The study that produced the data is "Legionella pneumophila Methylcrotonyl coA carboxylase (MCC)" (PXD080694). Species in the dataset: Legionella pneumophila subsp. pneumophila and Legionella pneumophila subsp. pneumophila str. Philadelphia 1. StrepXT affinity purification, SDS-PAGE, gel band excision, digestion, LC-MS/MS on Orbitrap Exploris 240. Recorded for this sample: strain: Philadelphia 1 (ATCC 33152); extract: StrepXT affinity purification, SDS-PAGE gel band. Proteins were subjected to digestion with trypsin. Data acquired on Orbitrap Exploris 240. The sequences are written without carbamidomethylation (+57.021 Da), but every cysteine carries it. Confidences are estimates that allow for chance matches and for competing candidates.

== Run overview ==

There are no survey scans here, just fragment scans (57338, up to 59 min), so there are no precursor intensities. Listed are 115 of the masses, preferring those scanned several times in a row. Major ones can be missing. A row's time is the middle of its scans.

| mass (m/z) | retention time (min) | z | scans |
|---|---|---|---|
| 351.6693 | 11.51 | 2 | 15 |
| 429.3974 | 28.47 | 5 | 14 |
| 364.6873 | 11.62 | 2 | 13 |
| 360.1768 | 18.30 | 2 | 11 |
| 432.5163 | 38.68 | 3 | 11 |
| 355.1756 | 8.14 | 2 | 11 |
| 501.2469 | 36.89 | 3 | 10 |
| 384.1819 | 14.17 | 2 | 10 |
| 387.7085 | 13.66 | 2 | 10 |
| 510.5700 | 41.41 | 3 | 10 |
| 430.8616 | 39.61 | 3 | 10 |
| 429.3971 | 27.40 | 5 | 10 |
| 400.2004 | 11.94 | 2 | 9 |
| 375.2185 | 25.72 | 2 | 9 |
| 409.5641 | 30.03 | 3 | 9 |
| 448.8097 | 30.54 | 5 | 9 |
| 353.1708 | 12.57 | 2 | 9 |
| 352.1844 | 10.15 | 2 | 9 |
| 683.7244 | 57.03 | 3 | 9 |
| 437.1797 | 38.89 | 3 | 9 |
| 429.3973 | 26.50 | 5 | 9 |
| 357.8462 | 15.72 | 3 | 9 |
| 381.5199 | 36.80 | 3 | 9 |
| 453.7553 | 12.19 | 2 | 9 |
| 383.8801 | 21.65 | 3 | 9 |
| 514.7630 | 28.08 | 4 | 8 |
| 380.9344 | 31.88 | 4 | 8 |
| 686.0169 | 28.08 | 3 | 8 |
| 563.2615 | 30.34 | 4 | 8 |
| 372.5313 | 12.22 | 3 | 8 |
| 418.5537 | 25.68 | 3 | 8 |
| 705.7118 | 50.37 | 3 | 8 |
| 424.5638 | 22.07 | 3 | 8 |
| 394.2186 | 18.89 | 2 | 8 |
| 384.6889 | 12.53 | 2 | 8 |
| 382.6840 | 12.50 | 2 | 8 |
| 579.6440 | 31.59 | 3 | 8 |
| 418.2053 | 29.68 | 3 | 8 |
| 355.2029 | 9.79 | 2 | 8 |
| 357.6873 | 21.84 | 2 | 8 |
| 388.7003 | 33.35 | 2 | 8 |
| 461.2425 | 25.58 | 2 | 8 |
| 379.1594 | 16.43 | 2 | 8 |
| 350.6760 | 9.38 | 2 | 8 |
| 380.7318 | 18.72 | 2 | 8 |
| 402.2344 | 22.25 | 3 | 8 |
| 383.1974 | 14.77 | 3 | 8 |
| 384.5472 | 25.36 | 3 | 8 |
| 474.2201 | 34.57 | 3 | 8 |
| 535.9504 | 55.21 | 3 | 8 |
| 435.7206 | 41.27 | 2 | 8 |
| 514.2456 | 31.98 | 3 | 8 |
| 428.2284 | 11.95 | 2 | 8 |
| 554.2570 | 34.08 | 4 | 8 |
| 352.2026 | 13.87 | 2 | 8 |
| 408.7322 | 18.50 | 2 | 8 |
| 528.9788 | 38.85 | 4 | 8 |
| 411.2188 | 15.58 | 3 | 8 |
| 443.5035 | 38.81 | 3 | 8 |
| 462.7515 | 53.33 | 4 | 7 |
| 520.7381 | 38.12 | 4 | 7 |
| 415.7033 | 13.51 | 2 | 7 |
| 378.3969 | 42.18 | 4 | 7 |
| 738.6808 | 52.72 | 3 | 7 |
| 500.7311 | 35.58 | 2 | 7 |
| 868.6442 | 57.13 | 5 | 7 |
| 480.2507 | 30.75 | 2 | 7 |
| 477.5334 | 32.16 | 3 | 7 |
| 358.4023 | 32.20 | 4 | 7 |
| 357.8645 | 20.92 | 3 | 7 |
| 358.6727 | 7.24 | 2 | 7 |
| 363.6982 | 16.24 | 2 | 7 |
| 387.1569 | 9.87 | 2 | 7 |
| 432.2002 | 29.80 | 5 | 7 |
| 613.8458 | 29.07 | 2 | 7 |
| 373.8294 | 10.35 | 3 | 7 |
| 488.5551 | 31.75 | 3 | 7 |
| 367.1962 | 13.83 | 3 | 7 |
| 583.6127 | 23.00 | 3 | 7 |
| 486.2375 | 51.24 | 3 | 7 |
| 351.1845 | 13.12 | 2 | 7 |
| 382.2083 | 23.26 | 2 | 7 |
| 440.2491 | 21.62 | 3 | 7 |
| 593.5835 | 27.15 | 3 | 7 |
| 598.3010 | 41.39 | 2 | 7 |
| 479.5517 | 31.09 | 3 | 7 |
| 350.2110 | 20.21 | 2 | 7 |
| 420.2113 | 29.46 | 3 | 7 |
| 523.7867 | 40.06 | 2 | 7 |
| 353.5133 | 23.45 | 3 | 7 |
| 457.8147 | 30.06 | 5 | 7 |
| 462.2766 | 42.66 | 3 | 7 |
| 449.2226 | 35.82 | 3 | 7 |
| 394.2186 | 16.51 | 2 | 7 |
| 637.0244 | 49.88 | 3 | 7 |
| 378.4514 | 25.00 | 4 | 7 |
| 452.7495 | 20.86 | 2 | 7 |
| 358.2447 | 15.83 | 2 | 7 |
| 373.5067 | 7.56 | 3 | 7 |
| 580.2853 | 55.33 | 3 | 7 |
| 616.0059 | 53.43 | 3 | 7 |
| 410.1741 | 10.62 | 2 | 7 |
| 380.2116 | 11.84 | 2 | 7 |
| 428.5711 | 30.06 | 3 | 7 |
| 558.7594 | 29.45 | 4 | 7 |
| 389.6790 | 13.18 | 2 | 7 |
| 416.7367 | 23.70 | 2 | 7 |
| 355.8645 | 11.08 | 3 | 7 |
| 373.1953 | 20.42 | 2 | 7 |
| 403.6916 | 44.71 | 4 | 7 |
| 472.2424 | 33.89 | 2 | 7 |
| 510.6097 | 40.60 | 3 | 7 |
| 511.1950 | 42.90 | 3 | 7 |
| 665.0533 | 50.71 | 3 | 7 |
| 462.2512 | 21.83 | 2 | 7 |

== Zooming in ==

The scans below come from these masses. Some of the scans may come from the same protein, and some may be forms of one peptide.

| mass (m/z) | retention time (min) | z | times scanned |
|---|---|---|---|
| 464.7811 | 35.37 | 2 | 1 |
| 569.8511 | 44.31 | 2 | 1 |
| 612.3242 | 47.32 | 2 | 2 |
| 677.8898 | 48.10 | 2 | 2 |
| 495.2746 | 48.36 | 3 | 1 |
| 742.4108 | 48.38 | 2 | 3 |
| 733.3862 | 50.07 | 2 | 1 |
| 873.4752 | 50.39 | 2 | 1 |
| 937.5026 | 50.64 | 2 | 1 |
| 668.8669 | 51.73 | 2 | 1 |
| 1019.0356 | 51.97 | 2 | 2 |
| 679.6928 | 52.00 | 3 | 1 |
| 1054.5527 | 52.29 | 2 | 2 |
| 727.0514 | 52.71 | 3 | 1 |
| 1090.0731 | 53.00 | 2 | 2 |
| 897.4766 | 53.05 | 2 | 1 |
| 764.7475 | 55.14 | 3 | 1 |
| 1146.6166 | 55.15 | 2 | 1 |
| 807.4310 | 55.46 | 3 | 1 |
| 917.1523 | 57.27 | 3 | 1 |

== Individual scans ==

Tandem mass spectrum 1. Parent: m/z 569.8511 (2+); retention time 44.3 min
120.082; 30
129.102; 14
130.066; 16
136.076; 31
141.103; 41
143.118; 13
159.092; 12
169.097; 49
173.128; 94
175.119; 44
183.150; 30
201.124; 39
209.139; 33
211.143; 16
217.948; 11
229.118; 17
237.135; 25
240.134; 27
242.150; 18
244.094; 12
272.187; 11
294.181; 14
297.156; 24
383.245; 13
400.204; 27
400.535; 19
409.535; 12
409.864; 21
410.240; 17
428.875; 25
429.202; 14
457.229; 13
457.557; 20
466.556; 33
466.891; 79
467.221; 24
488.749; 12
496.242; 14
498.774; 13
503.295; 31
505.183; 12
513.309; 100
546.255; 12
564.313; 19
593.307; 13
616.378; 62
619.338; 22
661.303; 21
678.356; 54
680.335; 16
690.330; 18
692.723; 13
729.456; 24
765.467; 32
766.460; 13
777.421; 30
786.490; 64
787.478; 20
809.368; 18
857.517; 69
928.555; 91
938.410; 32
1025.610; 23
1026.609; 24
Annotation: 513.309 -> y11 2+ | 928.555 -> y10 | 857.517 -> y9 | 786.490 -> y8 | 616.378 -> y6 | 175.119 -> y1 | 503.295 -> y5 | 183.150 -> a2 | 240.134 -> internal PAA | 1026.609 -> y11 isotope | 729.456 -> y7 | 297.156 -> internal PAAG | 1025.610 -> y11 | 242.150 -> internal AGI | 410.240 -> b5 | 211.143 -> b2
Candidate: IPAAGIITGIGR
Confidence: confident, 99%

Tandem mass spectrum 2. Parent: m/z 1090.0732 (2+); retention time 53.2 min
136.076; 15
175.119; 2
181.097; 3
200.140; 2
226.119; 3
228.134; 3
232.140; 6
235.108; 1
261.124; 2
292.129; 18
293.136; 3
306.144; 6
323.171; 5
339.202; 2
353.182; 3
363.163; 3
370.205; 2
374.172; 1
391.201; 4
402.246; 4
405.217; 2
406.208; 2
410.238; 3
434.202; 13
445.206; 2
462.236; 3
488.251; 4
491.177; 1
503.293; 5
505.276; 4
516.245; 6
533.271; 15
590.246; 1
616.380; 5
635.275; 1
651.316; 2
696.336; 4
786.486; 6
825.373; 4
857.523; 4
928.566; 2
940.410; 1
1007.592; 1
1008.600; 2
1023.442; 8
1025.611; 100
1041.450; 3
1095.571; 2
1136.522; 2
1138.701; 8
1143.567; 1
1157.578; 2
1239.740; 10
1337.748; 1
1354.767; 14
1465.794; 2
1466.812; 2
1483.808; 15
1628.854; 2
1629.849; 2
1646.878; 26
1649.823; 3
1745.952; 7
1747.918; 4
Compared with scan 1, this peptide measures about 1040.44 Da heavier. The peaks in common include scan 1's y1, y5, y6, y8, y9, y10 and y11.
Annotation: 1025.611 -> y11 | 1646.878 -> y16 | 292.129 -> internal YQ | 1483.808 -> y15 | 136.076 -> Y immonium | 533.271 -> b5 | 1354.767 -> y14 | 434.202 -> b4 | 1239.740 -> y13 | 1138.701 -> y12 | 1023.442 -> b9-H2O | 1745.952 -> y17 | 232.140 -> y2 | 786.486 -> y8 | 306.144 -> b3 | 516.245 -> b5-NH3 | 503.293 -> y5 | 616.380 -> y6 | 696.336 -> b6 | 402.246 -> y4 | 505.276 -> a5 | 825.373 -> b7 | 391.201 -> internal YQV | 857.523 -> y9 | 228.134 -> internal QV | 363.163 -> internal AYQ | 410.238 -> internal PAAGI | 462.236 -> internal AYQV | 1041.450 -> b9 | 1136.522 -> b10-H2O | 928.566 -> y10 | 406.208 -> a4 | 175.119 -> y1 | 200.140 -> internal QV-CO | 1465.794 -> y15-H2O | 1629.849 -> y16-NH3 | 1628.854 -> y16-H2O | 235.108 -> internal AY | 1007.592 -> y11-H2O | 940.410 -> b8 | 1337.748 -> y14-NH3
Candidate: AAYQVYEDTIPAAGIITGIGR
Confidence: confident, 99%

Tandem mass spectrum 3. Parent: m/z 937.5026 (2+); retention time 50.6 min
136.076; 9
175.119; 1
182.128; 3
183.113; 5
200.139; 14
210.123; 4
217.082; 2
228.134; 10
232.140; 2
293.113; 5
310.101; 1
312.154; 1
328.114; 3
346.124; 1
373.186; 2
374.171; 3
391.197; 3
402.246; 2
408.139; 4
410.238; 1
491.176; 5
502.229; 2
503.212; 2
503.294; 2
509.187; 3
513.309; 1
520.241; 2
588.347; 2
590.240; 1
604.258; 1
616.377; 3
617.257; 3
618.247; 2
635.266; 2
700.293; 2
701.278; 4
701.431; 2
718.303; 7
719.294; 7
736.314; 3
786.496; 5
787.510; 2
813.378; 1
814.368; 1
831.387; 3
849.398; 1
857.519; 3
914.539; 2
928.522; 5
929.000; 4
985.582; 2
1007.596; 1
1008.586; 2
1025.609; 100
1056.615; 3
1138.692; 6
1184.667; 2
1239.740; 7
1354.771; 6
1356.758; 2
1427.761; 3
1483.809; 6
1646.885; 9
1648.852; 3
Relative to scan 2, the neutral mass is about 305.14 Da lighter. Recurring here: that scan's y6, y9, y11, y12, y13, y14, y15 and y16. Moved by the same mass: scan 2's b5 to 228.134 (b2 here), b6 to 391.197 (b3 here), b7 to 520.241 (b4 here), b8 to 635.266 (b5 here), b9 to 736.314 (b6 here).
Annotation: 1025.609 -> y11 | 200.139 -> a2 | 228.134 -> b2 | 136.076 -> Y immonium | 1646.885 -> y16 | 718.303 -> b6-H2O | 1239.740 -> y13 | 719.294 -> b6-NH3 | 1138.692 -> y12 | 1354.771 -> y14 | 1483.809 -> y15 | 293.113 -> internal YE | 408.139 -> internal YED | 210.123 -> b2-H2O | 736.314 -> b6 | 374.171 -> b3-NH3 | 831.387 -> b7-H2O | 391.197 -> b3 | 857.519 -> y9 | 328.114 -> internal EDT-H2O | 616.377 -> y6 | 617.257 -> b5-H2O | 509.187 -> internal YEDT | 503.294 -> y5 | 503.212 -> b4-NH3 | 232.140 -> y2 | 520.241 -> b4 | 1008.586 -> y11-NH3 | 373.186 -> b3-H2O | 502.229 -> b4-H2O | 635.266 -> b5 | 402.246 -> y4 | 217.082 -> internal DT | 175.119 -> y1 | 513.309 -> y11 2+ | 410.238 -> internal PAAGI | 346.124 -> internal EDT | 1007.596 -> y11-H2O | 849.398 -> b7
Candidate: QVYEDTIPAAGIITGIGR
Confidence: confident, 99%

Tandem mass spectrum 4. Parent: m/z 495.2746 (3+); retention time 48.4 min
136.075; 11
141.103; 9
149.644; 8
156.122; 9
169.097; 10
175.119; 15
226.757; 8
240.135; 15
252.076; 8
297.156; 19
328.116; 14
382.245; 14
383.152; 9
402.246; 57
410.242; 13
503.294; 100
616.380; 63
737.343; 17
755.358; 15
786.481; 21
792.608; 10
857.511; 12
Relative to scan 1, this peptide measures about 345.11 Da heavier. Recurring here: scan 1's y1, y5, y6, y8 and y9. Moved by the same mass: that scan's b5 to 755.358 (b8 here).
Annotation: 503.294 -> y5 | 616.380 -> y6 | 402.246 -> y4 | 786.481 -> y8 | 297.156 -> internal PAAG | 737.343 -> b8-H2O | 175.119 -> y1 | 240.135 -> internal PAA | 755.358 -> b8 | 328.116 -> b3-H2O | 410.242 -> internal PAAGI | 857.511 -> y9 | 169.097 -> internal PA | 141.103 -> internal PA-CO
Candidate: EDTIPAAGIITGIGR
Confidence: confident, 99%

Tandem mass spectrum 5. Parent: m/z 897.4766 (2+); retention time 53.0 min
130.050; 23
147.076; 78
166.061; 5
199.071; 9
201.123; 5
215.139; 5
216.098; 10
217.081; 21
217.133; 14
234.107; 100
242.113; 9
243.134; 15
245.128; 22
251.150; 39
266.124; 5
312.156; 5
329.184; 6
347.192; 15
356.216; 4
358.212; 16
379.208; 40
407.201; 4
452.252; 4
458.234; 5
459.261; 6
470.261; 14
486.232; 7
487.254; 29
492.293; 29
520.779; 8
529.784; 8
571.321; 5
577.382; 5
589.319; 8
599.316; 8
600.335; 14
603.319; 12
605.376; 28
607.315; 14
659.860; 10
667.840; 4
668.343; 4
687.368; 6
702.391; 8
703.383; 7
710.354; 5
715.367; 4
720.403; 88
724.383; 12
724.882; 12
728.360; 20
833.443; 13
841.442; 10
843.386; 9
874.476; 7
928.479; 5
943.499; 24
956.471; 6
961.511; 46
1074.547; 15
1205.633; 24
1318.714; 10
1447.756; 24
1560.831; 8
Annotation: 234.107 -> y2 | 720.403 -> b6 | 147.076 -> y1 | 961.511 -> b9 | 379.208 -> b3 | 251.150 -> b2 | 492.293 -> b4 | 487.254 -> internal PFLE | 605.376 -> b5 | 1205.633 -> b11 | 1447.756 -> b13 | 943.499 -> b9-H2O | 130.050 -> y1-NH3 | 245.128 -> internal PF | 217.081 -> y2-NH3 | 358.212 -> internal PFL | 347.192 -> y3 | 243.134 -> internal LE | 1074.547 -> y10 | 217.133 -> internal PF-CO | 600.335 -> internal PFLEL | 470.261 -> internal QLLD | 833.443 -> y7 | 603.319 -> b11 2+ | 724.882 -> b13 2+ isotope | 724.383 -> b13 2+ | 216.098 -> y2-H2O | 659.860 -> b12 2+ | 1318.714 -> b12 | 242.113 -> internal PGS | 529.784 -> b10 2+ | 1560.831 -> b14 | 520.779 -> b10-H2O 2+ | 702.391 -> b6-H2O | 599.316 -> internal PGSPFL | 589.319 -> y5 | 486.232 -> internal PGSPF | 874.476 -> b8 | 703.383 -> b6-NH3 | 687.368 -> internal PFLELS | 329.184 -> y3-H2O | 215.139 -> internal LE-CO | 577.382 -> a5 | 201.123 -> internal LS | 266.124 -> internal HQ | 356.216 -> internal LEL
Candidate: LHQLLDPGSPFLELSQ
Confidence: confident, 99%

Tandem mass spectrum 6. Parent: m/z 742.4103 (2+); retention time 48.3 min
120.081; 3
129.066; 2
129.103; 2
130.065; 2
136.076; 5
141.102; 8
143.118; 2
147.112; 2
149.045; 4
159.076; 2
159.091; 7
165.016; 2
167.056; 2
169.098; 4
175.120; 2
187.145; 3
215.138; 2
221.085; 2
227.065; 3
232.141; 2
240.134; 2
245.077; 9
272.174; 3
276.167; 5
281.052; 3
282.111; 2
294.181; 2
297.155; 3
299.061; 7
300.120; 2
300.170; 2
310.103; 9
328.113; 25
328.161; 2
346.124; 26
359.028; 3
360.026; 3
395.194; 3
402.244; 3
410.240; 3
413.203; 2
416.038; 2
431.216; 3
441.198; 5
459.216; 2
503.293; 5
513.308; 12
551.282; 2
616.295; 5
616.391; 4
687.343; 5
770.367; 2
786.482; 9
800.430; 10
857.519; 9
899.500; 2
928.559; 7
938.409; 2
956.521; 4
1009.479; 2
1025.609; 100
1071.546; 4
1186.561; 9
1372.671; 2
The same neutral mass as scan 4, at another charge and at about the same time. Shared peaks include scan 4's y1, y4, y5, y8 and y9.
Annotation: 1025.609 -> y11 | 346.124 -> b3 | 328.113 -> b3-H2O | 513.308 -> y11 2+ | 857.519 -> y9 | 786.482 -> y8 | 245.077 -> b2 | 141.102 -> internal PA-CO | 928.559 -> y10 | 503.293 -> y5 | 441.198 -> b4-H2O | 169.098 -> internal PA | 187.145 -> internal TI-CO | 297.155 -> internal PAAG | 410.240 -> internal PAAGI | 227.065 -> b2-H2O | 402.244 -> y4 | 240.134 -> internal PAA | 175.120 -> y1 | 129.066 -> internal AG | 232.141 -> y2 | 215.138 -> internal TI | 159.076 -> internal TG
Candidate: EDTIPAAGIITGIGR
Confidence: confident, 99%

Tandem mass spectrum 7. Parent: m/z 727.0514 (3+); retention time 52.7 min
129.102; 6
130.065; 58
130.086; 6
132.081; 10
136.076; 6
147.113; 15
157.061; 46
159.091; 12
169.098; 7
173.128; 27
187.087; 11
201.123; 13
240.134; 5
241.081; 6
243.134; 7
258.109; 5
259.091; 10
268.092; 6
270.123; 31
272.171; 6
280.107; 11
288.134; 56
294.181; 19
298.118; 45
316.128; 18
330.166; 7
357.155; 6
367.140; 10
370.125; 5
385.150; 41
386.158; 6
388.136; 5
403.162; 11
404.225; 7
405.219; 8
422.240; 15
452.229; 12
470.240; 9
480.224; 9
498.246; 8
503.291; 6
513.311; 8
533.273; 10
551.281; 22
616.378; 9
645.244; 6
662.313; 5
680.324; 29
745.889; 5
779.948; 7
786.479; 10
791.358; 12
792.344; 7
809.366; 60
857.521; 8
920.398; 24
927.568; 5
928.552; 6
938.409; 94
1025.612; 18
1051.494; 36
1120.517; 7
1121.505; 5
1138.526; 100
Same neutral mass as scan 2, in a different charge state. The peaks in common include that scan's b5, y5, y6, y8, y9, y10 and y11.
Annotation: 288.134 -> b3-H2O | 1025.612 -> y11 | 786.479 -> y8 | 533.273 -> b5 | 616.378 -> y6 | 857.521 -> y9 | 513.311 -> y11 2+ | 136.076 -> Y immonium | 928.552 -> y10 | 503.291 -> y5
Candidate: AAYQVYEDTIPAAGIITGIGR
Confidence: likely, 80%
Other contenders: something else (unlikely, 20%)

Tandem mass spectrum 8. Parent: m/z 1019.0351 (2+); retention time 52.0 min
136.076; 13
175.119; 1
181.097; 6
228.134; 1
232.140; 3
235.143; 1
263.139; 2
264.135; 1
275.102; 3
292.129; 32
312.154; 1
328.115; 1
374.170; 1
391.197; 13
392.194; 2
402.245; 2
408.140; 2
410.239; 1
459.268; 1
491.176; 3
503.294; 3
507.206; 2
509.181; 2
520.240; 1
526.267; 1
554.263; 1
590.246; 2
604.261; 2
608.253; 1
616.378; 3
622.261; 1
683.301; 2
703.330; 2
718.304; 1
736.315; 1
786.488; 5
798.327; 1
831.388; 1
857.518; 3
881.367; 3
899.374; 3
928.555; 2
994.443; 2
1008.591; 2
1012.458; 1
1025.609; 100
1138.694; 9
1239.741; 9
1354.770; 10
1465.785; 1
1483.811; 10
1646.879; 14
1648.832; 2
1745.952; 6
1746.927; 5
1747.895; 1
Against scan 2, this peptide measures about 142.08 Da lighter. Recurring here: that scan's y10, y11, y12, y13, y14, y15, y16 and y17. Moved by the same mass: scan 2's b4 to 292.129 (b2 here), b5 to 391.197 (b3 here), b6 to 554.263 (b4 here), b7 to 683.301 (b5 here), b8 to 798.327 (b6 here).
Annotation: 1025.609 -> y11 | 292.129 -> b2 | 1646.879 -> y16 | 136.076 -> Y immonium | 391.197 -> b3 | 1354.770 -> y14 | 1483.811 -> y15 | 1239.741 -> y13 | 1138.694 -> y12 | 1745.952 -> y17 | 786.488 -> y8 | 881.367 -> b7-H2O | 616.378 -> y6 | 275.102 -> b2-NH3 | 857.518 -> y9 | 503.294 -> y5 | 899.374 -> b7 | 232.140 -> y2 | 928.555 -> y10 | 402.245 -> y4 | 408.140 -> internal YED | 263.139 -> internal VY | 683.301 -> b5 | 1008.591 -> y11-NH3 | 507.206 -> internal VYED | 994.443 -> b8-H2O | 228.134 -> internal QV | 374.170 -> b3-NH3 | 554.263 -> b4 | 520.240 -> internal QVYE | 798.327 -> b6 | 1012.458 -> b8 | 235.143 -> internal VY-CO | 175.119 -> y1 | 264.135 -> a2 | 1465.785 -> y15-H2O | 526.267 -> a4 | 410.239 -> internal PAAGI
Candidate: YQVYEDTIPAAGIITGIGR
Confidence: confident, 99%

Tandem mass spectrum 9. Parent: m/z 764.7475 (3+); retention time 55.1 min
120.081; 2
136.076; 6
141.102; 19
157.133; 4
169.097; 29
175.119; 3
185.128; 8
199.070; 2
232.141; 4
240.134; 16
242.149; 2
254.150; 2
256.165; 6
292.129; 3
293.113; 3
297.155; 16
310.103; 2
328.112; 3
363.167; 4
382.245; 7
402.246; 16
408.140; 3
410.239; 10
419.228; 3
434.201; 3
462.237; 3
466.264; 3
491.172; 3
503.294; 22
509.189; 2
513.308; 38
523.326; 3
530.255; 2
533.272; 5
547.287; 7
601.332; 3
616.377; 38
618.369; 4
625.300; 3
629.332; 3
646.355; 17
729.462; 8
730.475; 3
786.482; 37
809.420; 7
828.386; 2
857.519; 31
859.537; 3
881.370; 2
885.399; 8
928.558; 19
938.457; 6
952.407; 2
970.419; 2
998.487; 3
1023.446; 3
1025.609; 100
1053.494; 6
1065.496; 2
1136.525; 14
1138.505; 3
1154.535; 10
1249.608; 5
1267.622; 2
Compared with scan 2, this peptide measures about 113.09 Da heavier. Shared peaks include that scan's y2, y4, y5, y6, y8, y9, y10 and y11. Moved by the same mass: scan 2's b3 to 419.228 (b4 here), b4 to 547.287 (b5 here), b5 to 646.355 (b6 here), b6 to 809.420 (b7 here), b7 to 938.457 (b8 here).
Annotation: 1025.609 -> y11 | 513.308 -> y11 2+ | 616.377 -> y6 | 786.482 -> y8 | 857.519 -> y9 | 169.097 -> internal PA | 503.294 -> y5 | 928.558 -> y10 | 141.102 -> internal PA-CO | 646.355 -> b6 | 240.134 -> internal PAA | 402.246 -> y4 | 297.155 -> internal PAAG | 1136.525 -> b10-H2O | 410.239 -> internal PAAGI | 1154.535 -> b10 | 185.128 -> b2 | 729.462 -> y7 | 809.420 -> b7 | 547.287 -> b5 | 136.076 -> Y immonium | 1053.494 -> b9 | 256.165 -> b3 | 938.457 -> b8 | 1249.608 -> b11-H2O | 363.167 -> internal AYQ | 157.133 -> a2 | 232.141 -> y2 | 292.129 -> internal YQ | 175.119 -> y1 | 434.201 -> internal AAYQ | 629.332 -> b6-NH3 | 523.326 -> internal PAAGII | 462.237 -> internal AYQV | 419.228 -> b4 | 293.113 -> internal YE | 408.140 -> internal YED | 509.189 -> internal YEDT | 242.149 -> internal AGI | 1267.622 -> b11
Candidate: LAAYQVYEDTIPAAGIITGIGR
Confidence: confident, 99%

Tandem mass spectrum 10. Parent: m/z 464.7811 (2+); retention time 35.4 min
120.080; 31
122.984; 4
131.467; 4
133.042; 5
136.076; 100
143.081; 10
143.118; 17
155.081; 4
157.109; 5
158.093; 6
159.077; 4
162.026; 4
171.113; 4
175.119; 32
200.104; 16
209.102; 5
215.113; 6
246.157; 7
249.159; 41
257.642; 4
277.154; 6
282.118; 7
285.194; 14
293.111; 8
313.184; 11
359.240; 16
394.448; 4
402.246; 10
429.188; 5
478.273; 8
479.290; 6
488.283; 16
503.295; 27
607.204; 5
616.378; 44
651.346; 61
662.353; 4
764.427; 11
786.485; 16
Compared with scan 1, this peptide measures about 210.14 Da lighter. The peaks in common include scan 1's y1, y5, y6 and y8. Moved by the same mass: that scan's b5 to 200.104 (b3 here).
Annotation: 616.378 -> y6 | 175.119 -> y1 | 503.295 -> y5 | 786.485 -> y8 | 200.104 -> b3 | 285.194 -> a4 | 313.184 -> b4 | 143.081 -> b2 | 402.246 -> y4 | 158.093 -> y1-NH3 | 215.113 -> y2-NH3 | 157.109 -> y1-H2O
Candidate: AAGIITGIGR
Confidence: confident, 99%

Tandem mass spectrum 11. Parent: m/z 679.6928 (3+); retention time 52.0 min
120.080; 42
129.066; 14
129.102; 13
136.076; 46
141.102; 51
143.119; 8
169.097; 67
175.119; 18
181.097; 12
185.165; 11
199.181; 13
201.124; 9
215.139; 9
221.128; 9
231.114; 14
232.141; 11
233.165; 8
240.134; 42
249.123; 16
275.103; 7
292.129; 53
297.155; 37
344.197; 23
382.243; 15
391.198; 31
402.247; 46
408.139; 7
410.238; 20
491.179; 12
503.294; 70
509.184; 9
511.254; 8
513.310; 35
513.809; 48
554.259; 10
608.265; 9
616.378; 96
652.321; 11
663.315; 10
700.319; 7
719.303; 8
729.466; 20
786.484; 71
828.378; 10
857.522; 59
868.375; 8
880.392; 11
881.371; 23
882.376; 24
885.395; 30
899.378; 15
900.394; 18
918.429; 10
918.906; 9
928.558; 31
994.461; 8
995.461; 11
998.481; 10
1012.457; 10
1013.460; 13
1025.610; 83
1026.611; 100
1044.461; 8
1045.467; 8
The same neutral mass as scan 8, at another charge and at about the same time. Recurring here: that scan's y2, y4, y5, y6, y8, y9, y10 and y11.
Annotation: 1026.611 -> y11 isotope | 616.378 -> y6 | 1025.610 -> y11 | 786.484 -> y8 | 503.294 -> y5 | 169.097 -> internal PA | 857.522 -> y9 | 292.129 -> b2 | 141.102 -> internal PA-CO | 402.247 -> y4 | 136.076 -> Y immonium | 240.134 -> internal PAA | 297.155 -> internal PAAG | 513.310 -> y11 2+ | 928.558 -> y10 | 391.198 -> b3 | 882.376 -> b7-H2O isotope | 881.371 -> b7-H2O | 729.466 -> y7 | 410.238 -> internal PAAGI | 175.119 -> y1 | 899.378 -> b7 | 129.066 -> internal AG | 1013.460 -> b8 isotope | 232.141 -> y2 | 1012.457 -> b8 | 554.259 -> b4 | 215.139 -> internal TI | 994.461 -> b8-H2O | 275.103 -> b2-NH3 | 408.139 -> internal YED
Candidate: YQVYEDTIPAAGIITGIGR
Confidence: confident, 99%

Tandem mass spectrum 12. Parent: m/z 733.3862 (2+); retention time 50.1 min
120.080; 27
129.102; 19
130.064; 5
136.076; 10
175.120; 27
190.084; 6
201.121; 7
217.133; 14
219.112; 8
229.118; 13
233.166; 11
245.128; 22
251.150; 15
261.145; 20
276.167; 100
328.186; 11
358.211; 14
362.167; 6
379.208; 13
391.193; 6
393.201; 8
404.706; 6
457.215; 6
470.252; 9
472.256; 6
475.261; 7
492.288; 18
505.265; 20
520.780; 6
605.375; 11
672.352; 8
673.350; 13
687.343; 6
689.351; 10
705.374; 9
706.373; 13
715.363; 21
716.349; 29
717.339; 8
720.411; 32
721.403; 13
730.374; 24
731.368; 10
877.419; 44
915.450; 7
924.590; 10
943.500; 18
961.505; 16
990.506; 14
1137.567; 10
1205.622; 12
Relative to scan 5, the neutral mass is about 328.18 Da lighter. Recurring here: scan 5's b2, b3, b4, b5, b6, b9 and b11. Moved by the same mass: that scan's y5 to 261.145 (y2 here), y7 to 505.265 (y4 here).
Annotation: 720.411 -> b6 | 120.080 -> F immonium | 261.145 -> y2 | 505.265 -> y4 | 492.288 -> b4 | 943.500 -> b9-H2O | 961.505 -> b9 | 251.150 -> b2 | 358.211 -> internal PFL | 379.208 -> b3 | 1205.622 -> b11 | 605.375 -> b5 | 475.261 -> b4-NH3 | 520.780 -> b10-H2O 2+ | 472.256 -> b9-H2O 2+
Candidate: LHQLLDPGSPFLE
Confidence: confident, 99%

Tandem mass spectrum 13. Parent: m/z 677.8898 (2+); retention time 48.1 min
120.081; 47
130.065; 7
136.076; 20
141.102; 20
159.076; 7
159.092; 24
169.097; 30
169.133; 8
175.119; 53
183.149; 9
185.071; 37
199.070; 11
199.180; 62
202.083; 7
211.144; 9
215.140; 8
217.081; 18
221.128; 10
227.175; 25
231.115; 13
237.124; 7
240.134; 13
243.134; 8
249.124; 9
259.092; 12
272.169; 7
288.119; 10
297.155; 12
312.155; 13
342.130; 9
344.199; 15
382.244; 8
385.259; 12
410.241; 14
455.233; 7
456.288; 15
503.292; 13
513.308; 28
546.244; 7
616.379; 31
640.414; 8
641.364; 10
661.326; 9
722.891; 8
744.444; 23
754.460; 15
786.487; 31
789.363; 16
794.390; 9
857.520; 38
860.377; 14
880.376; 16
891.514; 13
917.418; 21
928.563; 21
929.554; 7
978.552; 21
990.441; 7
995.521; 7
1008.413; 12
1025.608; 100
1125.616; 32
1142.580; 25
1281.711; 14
Compared with scan 4, the neutral mass is about 129.04 Da lighter. Recurring here: scan 4's y1, y5, y6, y8 and y9.
Annotation: 1025.608 -> y11 | 175.119 -> y1 | 857.520 -> y9 | 616.379 -> y6 | 786.487 -> y8 | 513.308 -> y11 2+ | 928.563 -> y10 | 217.081 -> b2 | 410.241 -> internal PAAGI | 312.155 -> b3-H2O | 503.292 -> y5 | 240.134 -> internal PAA | 297.155 -> internal PAAG | 199.070 -> b2-H2O
Candidate: DTIPAAGIITGIGR
Confidence: confident, 99%

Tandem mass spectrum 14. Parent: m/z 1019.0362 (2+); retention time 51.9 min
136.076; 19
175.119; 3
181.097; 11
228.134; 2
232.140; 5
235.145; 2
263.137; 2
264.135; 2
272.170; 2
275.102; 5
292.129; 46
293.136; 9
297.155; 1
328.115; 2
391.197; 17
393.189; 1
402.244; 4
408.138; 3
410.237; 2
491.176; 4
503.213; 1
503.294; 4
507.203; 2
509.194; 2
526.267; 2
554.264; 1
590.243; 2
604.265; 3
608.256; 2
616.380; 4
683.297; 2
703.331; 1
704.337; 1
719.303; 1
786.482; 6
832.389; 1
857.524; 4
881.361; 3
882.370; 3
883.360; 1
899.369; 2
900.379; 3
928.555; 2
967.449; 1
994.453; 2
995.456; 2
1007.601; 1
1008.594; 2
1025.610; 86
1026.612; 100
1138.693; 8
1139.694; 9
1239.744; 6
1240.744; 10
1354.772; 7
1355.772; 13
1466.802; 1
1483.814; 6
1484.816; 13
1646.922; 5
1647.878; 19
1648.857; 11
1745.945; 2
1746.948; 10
Same neutral mass as scan 11, in a different charge state and at about the same time. Shared peaks include that scan's y2, y4, y5, y6, y8, y9, y10 and y11.
Annotation: 1026.612 -> y11 isotope | 1025.610 -> y11 | 292.129 -> b2 | 136.076 -> Y immonium | 391.197 -> b3 | 1139.694 -> y12 isotope | 1138.693 -> y12 | 1354.772 -> y14 | 1239.744 -> y13 | 786.482 -> y8 | 1483.814 -> y15 | 275.102 -> b2-NH3 | 232.140 -> y2 | 503.294 -> y5 | 616.380 -> y6 | 857.524 -> y9 | 402.244 -> y4 | 882.370 -> b7-H2O isotope | 881.361 -> b7-H2O | 408.138 -> internal YED | 175.119 -> y1 | 263.137 -> internal VY | 1008.594 -> y11-NH3 | 928.555 -> y10 | 1745.945 -> y17 | 235.145 -> internal VY-CO | 228.134 -> internal QV | 899.369 -> b7 | 410.237 -> internal PAAGI | 683.297 -> b5 | 994.453 -> b8-H2O | 264.135 -> a2 | 526.267 -> a4 | 297.155 -> internal PAAG | 554.264 -> b4 | 1007.601 -> y11-H2O
Candidate: YQVYEDTIPAAGIITGIGR
Confidence: confident, 99%

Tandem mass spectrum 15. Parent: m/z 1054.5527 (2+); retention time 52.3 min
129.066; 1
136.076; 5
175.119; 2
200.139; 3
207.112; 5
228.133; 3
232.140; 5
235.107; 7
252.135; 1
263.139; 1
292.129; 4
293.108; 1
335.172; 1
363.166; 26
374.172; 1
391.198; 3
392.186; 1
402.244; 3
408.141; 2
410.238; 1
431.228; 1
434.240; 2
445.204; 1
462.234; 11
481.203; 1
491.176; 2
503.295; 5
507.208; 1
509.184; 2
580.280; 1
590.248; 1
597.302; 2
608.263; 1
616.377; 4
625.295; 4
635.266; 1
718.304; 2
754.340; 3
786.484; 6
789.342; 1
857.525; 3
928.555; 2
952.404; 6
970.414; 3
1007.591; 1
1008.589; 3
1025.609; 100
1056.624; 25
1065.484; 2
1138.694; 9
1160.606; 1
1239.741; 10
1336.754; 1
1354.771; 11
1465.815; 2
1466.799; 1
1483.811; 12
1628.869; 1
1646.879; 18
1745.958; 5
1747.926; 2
Compared with scan 14, the neutral mass is about 71.03 Da heavier. The peaks in common include that scan's y8, y9, y10, y11, y12, y13, y14 and y15. Moved by the same mass: that scan's b2 to 363.166 (b3 here), b3 to 462.234 (b4 here), b4 to 625.295 (b5 here), b5 to 754.340 (b6 here), b7 to 970.414 (b8 here).
Annotation: 1025.609 -> y11 | 363.166 -> b3 | 1646.879 -> y16 | 1483.811 -> y15 | 462.234 -> b4 | 1354.771 -> y14 | 1239.741 -> y13 | 1138.694 -> y12 | 235.107 -> b2 | 786.484 -> y8 | 952.404 -> b8-H2O | 232.140 -> y2 | 207.112 -> a2 | 503.295 -> y5 | 136.076 -> Y immonium | 625.295 -> b5 | 616.377 -> y6 | 292.129 -> internal YQ | 857.525 -> y9 | 228.133 -> internal QV | 402.244 -> y4 | 391.198 -> internal YQV | 970.414 -> b8 | 754.340 -> b6 | 200.139 -> internal QV-CO | 1008.589 -> y11-NH3 | 175.119 -> y1 | 434.240 -> a4 | 408.141 -> internal YED | 509.184 -> internal YEDT | 1065.484 -> b9-H2O | 928.555 -> y10 | 597.302 -> a5 | 445.204 -> b4-NH3 | 1007.591 -> y11-H2O | 1628.869 -> y16-H2O | 129.066 -> internal AG | 410.238 -> internal PAAGI | 1336.754 -> y14-H2O | 507.208 -> internal VYED | 263.139 -> internal VY | 335.172 -> a3
Candidate: AYQVYEDTIPAAGIITGIGR
Confidence: confident, 99%

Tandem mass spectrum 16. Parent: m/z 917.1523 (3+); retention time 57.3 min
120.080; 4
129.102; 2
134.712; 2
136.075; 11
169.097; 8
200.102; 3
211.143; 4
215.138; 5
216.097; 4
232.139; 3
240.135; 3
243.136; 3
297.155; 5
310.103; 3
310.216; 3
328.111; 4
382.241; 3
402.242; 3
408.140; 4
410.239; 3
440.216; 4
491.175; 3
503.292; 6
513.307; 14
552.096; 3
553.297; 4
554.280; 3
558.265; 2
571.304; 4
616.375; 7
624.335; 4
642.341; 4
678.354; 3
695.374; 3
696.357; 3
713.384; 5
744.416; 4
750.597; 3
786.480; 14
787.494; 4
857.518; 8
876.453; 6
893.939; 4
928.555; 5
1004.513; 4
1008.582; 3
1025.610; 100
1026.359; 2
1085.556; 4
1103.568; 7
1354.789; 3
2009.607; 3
Compared with scan 9, the neutral mass is about 457.21 Da heavier. Recurring here: scan 9's y4, y5, y6, y8, y9, y10, y11 and y11 2+. Shifted by that mass: that scan's b2 to 642.341 (b6 here), b3 to 713.384 (b7 here), b4 to 876.453 (b8 here), b5 to 1004.513 (b9 here), b6 to 1103.568 (b10 here).
Annotation: 1025.610 -> y11 | 513.307 -> y11 2+ | 786.480 -> y8 | 136.075 -> Y immonium | 169.097 -> internal PA | 857.518 -> y9 | 616.375 -> y6 | 1103.568 -> b10 | 503.292 -> y5 | 876.453 -> b8 | 928.555 -> y10 | 297.155 -> internal PAAG | 215.138 -> a2 | 713.384 -> b7 | 216.097 -> internal SQ | 642.341 -> b6 | 1004.513 -> b9 | 440.216 -> b4-H2O | 553.297 -> b5-H2O | 624.335 -> b6-H2O | 408.140 -> internal YED | 1085.556 -> b10-H2O | 571.304 -> b5 | 211.143 -> internal IP | 1008.582 -> y11-NH3 | 402.242 -> y4 | 695.374 -> b7-H2O | 240.135 -> internal PAA | 410.239 -> internal PAAGI | 1354.789 -> y14 | 243.136 -> b2 | 554.280 -> b5-NH3 | 696.357 -> b7-NH3 | 200.102 -> internal AAG | 232.139 -> y2
Candidate: ELSQLAAYQVYEDTIPAAGIITGIGR
Confidence: confident, 99%

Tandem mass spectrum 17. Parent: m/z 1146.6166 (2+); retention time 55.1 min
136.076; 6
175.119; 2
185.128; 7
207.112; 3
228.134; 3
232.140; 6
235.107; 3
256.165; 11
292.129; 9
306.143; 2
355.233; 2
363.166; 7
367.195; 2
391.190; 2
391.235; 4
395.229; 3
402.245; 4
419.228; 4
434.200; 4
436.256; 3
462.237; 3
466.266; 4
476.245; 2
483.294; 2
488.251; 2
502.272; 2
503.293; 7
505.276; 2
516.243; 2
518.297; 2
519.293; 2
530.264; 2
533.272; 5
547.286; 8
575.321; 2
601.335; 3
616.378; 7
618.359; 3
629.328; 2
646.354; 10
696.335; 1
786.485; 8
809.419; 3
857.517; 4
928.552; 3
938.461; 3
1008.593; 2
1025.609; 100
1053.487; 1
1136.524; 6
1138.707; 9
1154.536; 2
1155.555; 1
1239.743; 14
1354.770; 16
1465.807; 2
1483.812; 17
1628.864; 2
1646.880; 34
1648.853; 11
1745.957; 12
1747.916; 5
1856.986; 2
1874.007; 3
Same neutral mass as scan 9, at another charge and at about the same time. The peaks in common include scan 9's y2, y4, y5, y6, y8, y9, y10 and y11.
Annotation: 1025.609 -> y11 | 1646.880 -> y16 | 1483.812 -> y15 | 1354.770 -> y14 | 1239.743 -> y13 | 256.165 -> b3 | 646.354 -> b6 | 292.129 -> internal YQ | 786.485 -> y8 | 547.286 -> b5 | 185.128 -> b2 | 363.166 -> internal AYQ | 503.293 -> y5 | 616.378 -> y6 | 136.076 -> Y immonium | 1136.524 -> b10-H2O | 232.140 -> y2 | 857.517 -> y9 | 402.245 -> y4 | 434.200 -> internal AAYQ | 419.228 -> b4 | 391.235 -> a4 | 462.237 -> internal AYQV | 809.419 -> b7 | 938.461 -> b8 | 235.107 -> internal AY | 618.359 -> a6 | 1874.007 -> y18 | 207.112 -> internal AY-CO | 228.134 -> internal QV | 928.552 -> y10 | 1465.807 -> y15-H2O | 1154.536 -> b10 | 629.328 -> b6-NH3 | 175.119 -> y1 | 530.264 -> b5-NH3 | 519.293 -> a5 | 1628.864 -> y16-H2O | 1856.986 -> y18-NH3 | 355.233 -> internal AGII | 306.143 -> internal AAY | 1053.487 -> b9
Candidate: LAAYQVYEDTIPAAGIITGIGR
Confidence: confident, 99%

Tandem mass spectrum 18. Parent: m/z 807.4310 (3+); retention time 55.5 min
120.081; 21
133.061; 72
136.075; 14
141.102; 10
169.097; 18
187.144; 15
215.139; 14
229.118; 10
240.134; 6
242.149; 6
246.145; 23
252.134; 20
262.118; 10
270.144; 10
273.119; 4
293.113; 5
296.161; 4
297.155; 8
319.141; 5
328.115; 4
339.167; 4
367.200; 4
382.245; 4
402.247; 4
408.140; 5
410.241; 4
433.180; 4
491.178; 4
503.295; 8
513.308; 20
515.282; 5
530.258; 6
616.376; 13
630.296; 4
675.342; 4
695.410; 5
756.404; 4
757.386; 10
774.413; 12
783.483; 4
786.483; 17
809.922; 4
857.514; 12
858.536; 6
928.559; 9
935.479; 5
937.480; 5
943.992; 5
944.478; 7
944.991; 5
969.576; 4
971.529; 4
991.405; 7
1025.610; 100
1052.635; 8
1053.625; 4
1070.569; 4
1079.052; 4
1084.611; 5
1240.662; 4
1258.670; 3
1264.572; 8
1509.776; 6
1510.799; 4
Compared with scan 9, the neutral mass is about 128.05 Da heavier. Recurring here: that scan's y4, y5, y6, y8, y9, y10, y11 and y11 2+. Shifted by that mass: scan 9's b5 to 675.342 (b6 here), b6 to 774.413 (b7 here), b7 to 937.480 (b8 here).
Annotation: 1025.610 -> y11 | 513.308 -> y11 2+ | 169.097 -> internal PA | 786.483 -> y8 | 187.144 -> internal TI-CO | 215.139 -> internal TI | 136.075 -> Y immonium | 616.376 -> y6 | 774.413 -> b7 | 857.514 -> y9 | 141.102 -> internal PA-CO | 757.386 -> b7-NH3 | 928.559 -> y10 | 503.295 -> y5 | 297.155 -> internal PAAG | 1264.572 -> b11-H2O | 240.134 -> internal PAA | 530.258 -> b5-NH3 | 242.149 -> b2 | 937.480 -> b8 | 408.140 -> internal YED | 293.113 -> internal YE | 675.342 -> b6 | 367.200 -> b4-NH3 | 402.247 -> y4 | 410.241 -> internal PAAGI | 756.404 -> b7-H2O | 296.161 -> b3-NH3
Candidate: QLAAYQVYEDTIPAAGIITGIGR
Confidence: confident, 99%

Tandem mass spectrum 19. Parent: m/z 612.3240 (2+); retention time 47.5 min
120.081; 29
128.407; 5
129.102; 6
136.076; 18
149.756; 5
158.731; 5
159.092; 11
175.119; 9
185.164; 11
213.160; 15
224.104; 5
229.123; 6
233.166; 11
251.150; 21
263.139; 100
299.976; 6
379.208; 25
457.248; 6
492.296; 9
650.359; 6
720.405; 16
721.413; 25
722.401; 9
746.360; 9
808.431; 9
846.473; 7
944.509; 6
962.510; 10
Compared with scan 12, this peptide measures about 242.12 Da lighter. The peaks in common include scan 12's b2, b3, b4 and b6. Moved by the same mass: that scan's y4 to 263.139 (y2 here).
Annotation: 263.139 -> y2 | 120.081 -> F immonium | 379.208 -> b3 | 251.150 -> b2 | 720.405 -> b6 | 492.296 -> b4
Candidate: LHQLLDPGSPF
Confidence: confident, 99%

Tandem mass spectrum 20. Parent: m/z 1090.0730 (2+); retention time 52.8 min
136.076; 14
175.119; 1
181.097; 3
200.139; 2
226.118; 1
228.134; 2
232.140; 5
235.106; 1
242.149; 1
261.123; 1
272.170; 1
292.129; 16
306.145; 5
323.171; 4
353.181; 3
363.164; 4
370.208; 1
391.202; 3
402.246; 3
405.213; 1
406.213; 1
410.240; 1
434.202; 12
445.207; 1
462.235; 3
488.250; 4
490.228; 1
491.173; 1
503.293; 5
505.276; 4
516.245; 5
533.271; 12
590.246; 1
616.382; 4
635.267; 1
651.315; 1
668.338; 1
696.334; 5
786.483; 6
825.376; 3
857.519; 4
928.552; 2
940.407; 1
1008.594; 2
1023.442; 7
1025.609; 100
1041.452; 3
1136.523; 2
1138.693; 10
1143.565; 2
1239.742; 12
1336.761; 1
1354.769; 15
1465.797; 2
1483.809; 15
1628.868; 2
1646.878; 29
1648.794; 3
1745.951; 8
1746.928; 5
The same precursor as scan 2 and at about the same time. Shared peaks include that scan's y10, y11, y12, y13, y14, y15, y16 and y17.
Annotation: 1025.609 -> y11 | 1646.878 -> y16 | 292.129 -> internal YQ | 1483.809 -> y15 | 1354.769 -> y14 | 136.076 -> Y immonium | 434.202 -> b4 | 1239.742 -> y13 | 533.271 -> b5 | 1138.693 -> y12 | 1745.951 -> y17 | 1023.442 -> b9-H2O | 786.483 -> y8 | 306.145 -> b3 | 503.293 -> y5 | 516.245 -> b5-NH3 | 232.140 -> y2 | 696.334 -> b6 | 616.382 -> y6 | 505.276 -> a5 | 857.519 -> y9 | 363.164 -> internal AYQ | 1041.452 -> b9 | 402.246 -> y4 | 825.376 -> b7 | 462.235 -> internal AYQV | 228.134 -> internal QV | 928.552 -> y10 | 1465.797 -> y15-H2O | 1136.523 -> b10-H2O | 1628.868 -> y16-H2O | 200.139 -> internal QV-CO | 940.407 -> b8 | 410.240 -> internal PAAGI | 242.149 -> internal AGI | 175.119 -> y1 | 668.338 -> a6 | 1336.761 -> y14-H2O | 235.106 -> internal AY
Candidate: AAYQVYEDTIPAAGIITGIGR
Confidence: confident, 99%

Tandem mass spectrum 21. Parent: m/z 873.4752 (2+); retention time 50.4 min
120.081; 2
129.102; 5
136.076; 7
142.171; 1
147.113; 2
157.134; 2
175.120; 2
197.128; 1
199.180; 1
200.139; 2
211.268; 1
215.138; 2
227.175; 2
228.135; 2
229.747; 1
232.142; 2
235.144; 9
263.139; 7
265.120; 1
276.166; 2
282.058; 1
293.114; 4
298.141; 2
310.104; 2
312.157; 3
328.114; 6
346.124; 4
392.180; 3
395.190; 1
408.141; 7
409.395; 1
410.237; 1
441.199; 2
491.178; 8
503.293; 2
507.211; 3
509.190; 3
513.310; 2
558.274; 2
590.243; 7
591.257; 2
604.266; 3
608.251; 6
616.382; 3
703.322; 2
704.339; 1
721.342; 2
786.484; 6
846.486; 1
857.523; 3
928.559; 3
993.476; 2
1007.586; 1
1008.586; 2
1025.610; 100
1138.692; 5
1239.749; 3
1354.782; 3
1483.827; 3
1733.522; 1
Against scan 3, the neutral mass is about 128.05 Da lighter. The peaks in common include that scan's y6, y9, y11, y11 2+, y12, y13, y14 and y15. Moved by the same mass: scan 3's b3 to 263.139 (b2 here), b4 to 392.180 (b3 here), b5 to 507.211 (b4 here), b6 to 608.251 (b5 here), b7 to 721.342 (b6 here).
Annotation: 1025.610 -> y11 | 235.144 -> a2 | 590.243 -> b5-H2O | 408.141 -> internal YED | 263.139 -> b2 | 136.076 -> Y immonium | 608.251 -> b5 | 328.114 -> internal EDT-H2O | 786.484 -> y8 | 1138.692 -> y12 | 293.114 -> internal YE | 346.124 -> internal EDT | 507.211 -> b4 | 509.190 -> internal YEDT | 928.559 -> y10 | 1354.782 -> y14 | 392.180 -> b3 | 1483.827 -> y15 | 857.523 -> y9 | 1239.749 -> y13 | 616.382 -> y6 | 175.120 -> y1 | 227.175 -> internal II | 228.135 -> internal GIG | 703.322 -> b6-H2O | 215.138 -> internal TI | 232.142 -> y2 | 1008.586 -> y11-NH3 | 503.293 -> y5 | 513.310 -> y11 2+ | 721.342 -> b6 | 265.120 -> internal YE-CO | 197.128 -> internal TI-H2O | 410.237 -> internal PAAGI | 1007.586 -> y11-H2O | 199.180 -> internal II-CO
Candidate: VYEDTIPAAGIITGIGR
Confidence: confident, 99%

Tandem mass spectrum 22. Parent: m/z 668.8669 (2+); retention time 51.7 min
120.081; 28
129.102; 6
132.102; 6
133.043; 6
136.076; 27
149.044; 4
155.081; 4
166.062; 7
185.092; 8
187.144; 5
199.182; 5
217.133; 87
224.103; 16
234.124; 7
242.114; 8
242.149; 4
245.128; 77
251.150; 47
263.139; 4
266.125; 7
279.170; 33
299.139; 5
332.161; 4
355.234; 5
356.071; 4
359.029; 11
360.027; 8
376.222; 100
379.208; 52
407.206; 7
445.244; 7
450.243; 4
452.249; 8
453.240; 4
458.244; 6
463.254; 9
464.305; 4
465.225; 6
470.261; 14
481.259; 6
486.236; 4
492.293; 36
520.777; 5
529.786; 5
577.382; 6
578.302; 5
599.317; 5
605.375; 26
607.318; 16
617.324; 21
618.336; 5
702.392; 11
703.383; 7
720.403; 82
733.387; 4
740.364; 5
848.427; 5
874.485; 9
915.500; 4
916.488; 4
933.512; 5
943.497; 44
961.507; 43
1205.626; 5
Compared with scan 19, this peptide measures about 113.09 Da heavier. The peaks in common include scan 19's b2, b3, b4 and b6. Shifted by that mass: that scan's y2 to 376.222 (y3 here).
Annotation: 376.222 -> y3 | 217.133 -> internal PF-CO | 720.403 -> b6 | 245.128 -> internal PF | 379.208 -> b3 | 251.150 -> b2 | 943.497 -> b9-H2O | 961.507 -> b9 | 492.293 -> b4 | 279.170 -> y2 | 120.081 -> F immonium | 605.375 -> b5 | 617.324 -> y6 | 224.103 -> internal PGS-H2O | 470.261 -> internal QLLD | 702.392 -> b6-H2O | 874.485 -> b8 | 463.254 -> y4 | 185.092 -> internal SP | 242.114 -> internal PGS | 445.244 -> y4-H2O | 266.125 -> internal HQ | 703.383 -> b6-NH3 | 577.382 -> a5 | 481.259 -> b9 2+ | 132.102 -> y1 | 355.234 -> internal QLL | 529.786 -> b10 2+ | 933.512 -> a9 | 520.777 -> b10-H2O 2+ | 1205.626 -> b11 | 599.317 -> y6-H2O | 242.149 -> internal QL | 486.236 -> internal PGSPF | 332.161 -> internal SPF | 155.081 -> internal PG
Candidate: LHQLLDPGSPFL
Confidence: confident, 99%

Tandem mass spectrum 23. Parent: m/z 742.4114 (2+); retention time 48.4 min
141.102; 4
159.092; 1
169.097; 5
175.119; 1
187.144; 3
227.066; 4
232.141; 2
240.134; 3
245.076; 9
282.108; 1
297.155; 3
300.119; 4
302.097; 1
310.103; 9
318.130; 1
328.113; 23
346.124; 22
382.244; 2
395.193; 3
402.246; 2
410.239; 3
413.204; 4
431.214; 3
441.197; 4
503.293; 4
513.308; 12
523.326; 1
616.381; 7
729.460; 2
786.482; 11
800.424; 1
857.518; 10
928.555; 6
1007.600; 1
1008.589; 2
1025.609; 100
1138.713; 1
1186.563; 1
Same precursor as scan 6 and at about the same time. The peaks in common include scan 6's y2, y4, y5, y8, y9, y10, y11 and y11 2+.
Annotation: 1025.609 -> y11 | 328.113 -> b3-H2O | 346.124 -> b3 | 513.308 -> y11 2+ | 786.482 -> y8 | 857.518 -> y9 | 245.076 -> b2 | 616.381 -> y6 | 928.555 -> y10 | 169.097 -> internal PA | 441.197 -> b4-H2O | 141.102 -> internal PA-CO | 503.293 -> y5 | 227.066 -> b2-H2O | 410.239 -> internal PAAGI | 240.134 -> internal PAA | 297.155 -> internal PAAG | 402.246 -> y4 | 1008.589 -> y11-NH3 | 729.460 -> y7 | 232.141 -> y2 | 175.119 -> y1 | 523.326 -> internal PAAGII | 1007.600 -> y11-H2O | 318.130 -> a3
Candidate: EDTIPAAGIITGIGR
Confidence: confident, 99%

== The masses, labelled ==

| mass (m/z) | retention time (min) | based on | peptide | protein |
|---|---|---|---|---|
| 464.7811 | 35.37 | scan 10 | AAGIITGIGR | Propionyl CoA carboxylase beta subunit (Q5ZUH1) |
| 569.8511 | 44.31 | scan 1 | IPAAGIITGIGR | Propionyl CoA carboxylase beta subunit (Q5ZUH1) |
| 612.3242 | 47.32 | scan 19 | LHQLLDPGSPF | Propionyl CoA carboxylase beta subunit (Q5ZUH1) |
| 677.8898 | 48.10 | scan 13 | DTIPAAGIITGIGR | Propionyl CoA carboxylase beta subunit (Q5ZUH1) |
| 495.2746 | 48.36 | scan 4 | EDTIPAAGIITGIGR | Propionyl CoA carboxylase beta subunit (Q5ZUH1) |
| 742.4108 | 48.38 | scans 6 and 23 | EDTIPAAGIITGIGR | Propionyl CoA carboxylase beta subunit (Q5ZUH1) |
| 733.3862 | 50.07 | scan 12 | LHQLLDPGSPFLE | Propionyl CoA carboxylase beta subunit (Q5ZUH1) |
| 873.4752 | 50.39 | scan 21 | VYEDTIPAAGIITGIGR | Propionyl CoA carboxylase beta subunit (Q5ZUH1) |
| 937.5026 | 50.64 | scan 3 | QVYEDTIPAAGIITGIGR | Propionyl CoA carboxylase beta subunit (Q5ZUH1) |
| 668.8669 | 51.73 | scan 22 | LHQLLDPGSPFL | Propionyl CoA carboxylase beta subunit (Q5ZUH1) |
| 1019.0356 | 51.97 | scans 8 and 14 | YQVYEDTIPAAGIITGIGR | Propionyl CoA carboxylase beta subunit (Q5ZUH1) |
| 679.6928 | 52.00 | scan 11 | YQVYEDTIPAAGIITGIGR | Propionyl CoA carboxylase beta subunit (Q5ZUH1) |
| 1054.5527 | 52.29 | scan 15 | AYQVYEDTIPAAGIITGIGR | Propionyl CoA carboxylase beta subunit (Q5ZUH1) |
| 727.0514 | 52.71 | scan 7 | AAYQVYEDTIPAAGIITGIGR (uncertain) | Propionyl CoA carboxylase beta subunit (Q5ZUH1), if the peptide is right |
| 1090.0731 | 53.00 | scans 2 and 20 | AAYQVYEDTIPAAGIITGIGR | Propionyl CoA carboxylase beta subunit (Q5ZUH1) |
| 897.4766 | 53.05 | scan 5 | LHQLLDPGSPFLELSQ | Propionyl CoA carboxylase beta subunit (Q5ZUH1) |
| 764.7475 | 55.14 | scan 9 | LAAYQVYEDTIPAAGIITGIGR | Propionyl CoA carboxylase beta subunit (Q5ZUH1) |
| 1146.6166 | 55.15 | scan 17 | LAAYQVYEDTIPAAGIITGIGR | Propionyl CoA carboxylase beta subunit (Q5ZUH1) |
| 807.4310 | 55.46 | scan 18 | QLAAYQVYEDTIPAAGIITGIGR | Propionyl CoA carboxylase beta subunit (Q5ZUH1) |
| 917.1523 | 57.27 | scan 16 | ELSQLAAYQVYEDTIPAAGIITGIGR | Propionyl CoA carboxylase beta subunit (Q5ZUH1) |

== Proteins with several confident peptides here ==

- Scans 1, 2, 3, 4, 5, 6, 8, 9, 10, 11, 12, 13, 14, 15, 16, 17, 18, 19, 20, 21, 22 and 23: 16 peptides of Propionyl CoA carboxylase beta subunit (lpg1827, Q5ZUH1). These scans cover residues 60-97 of its 535 residues. Scan 7 may belong here too.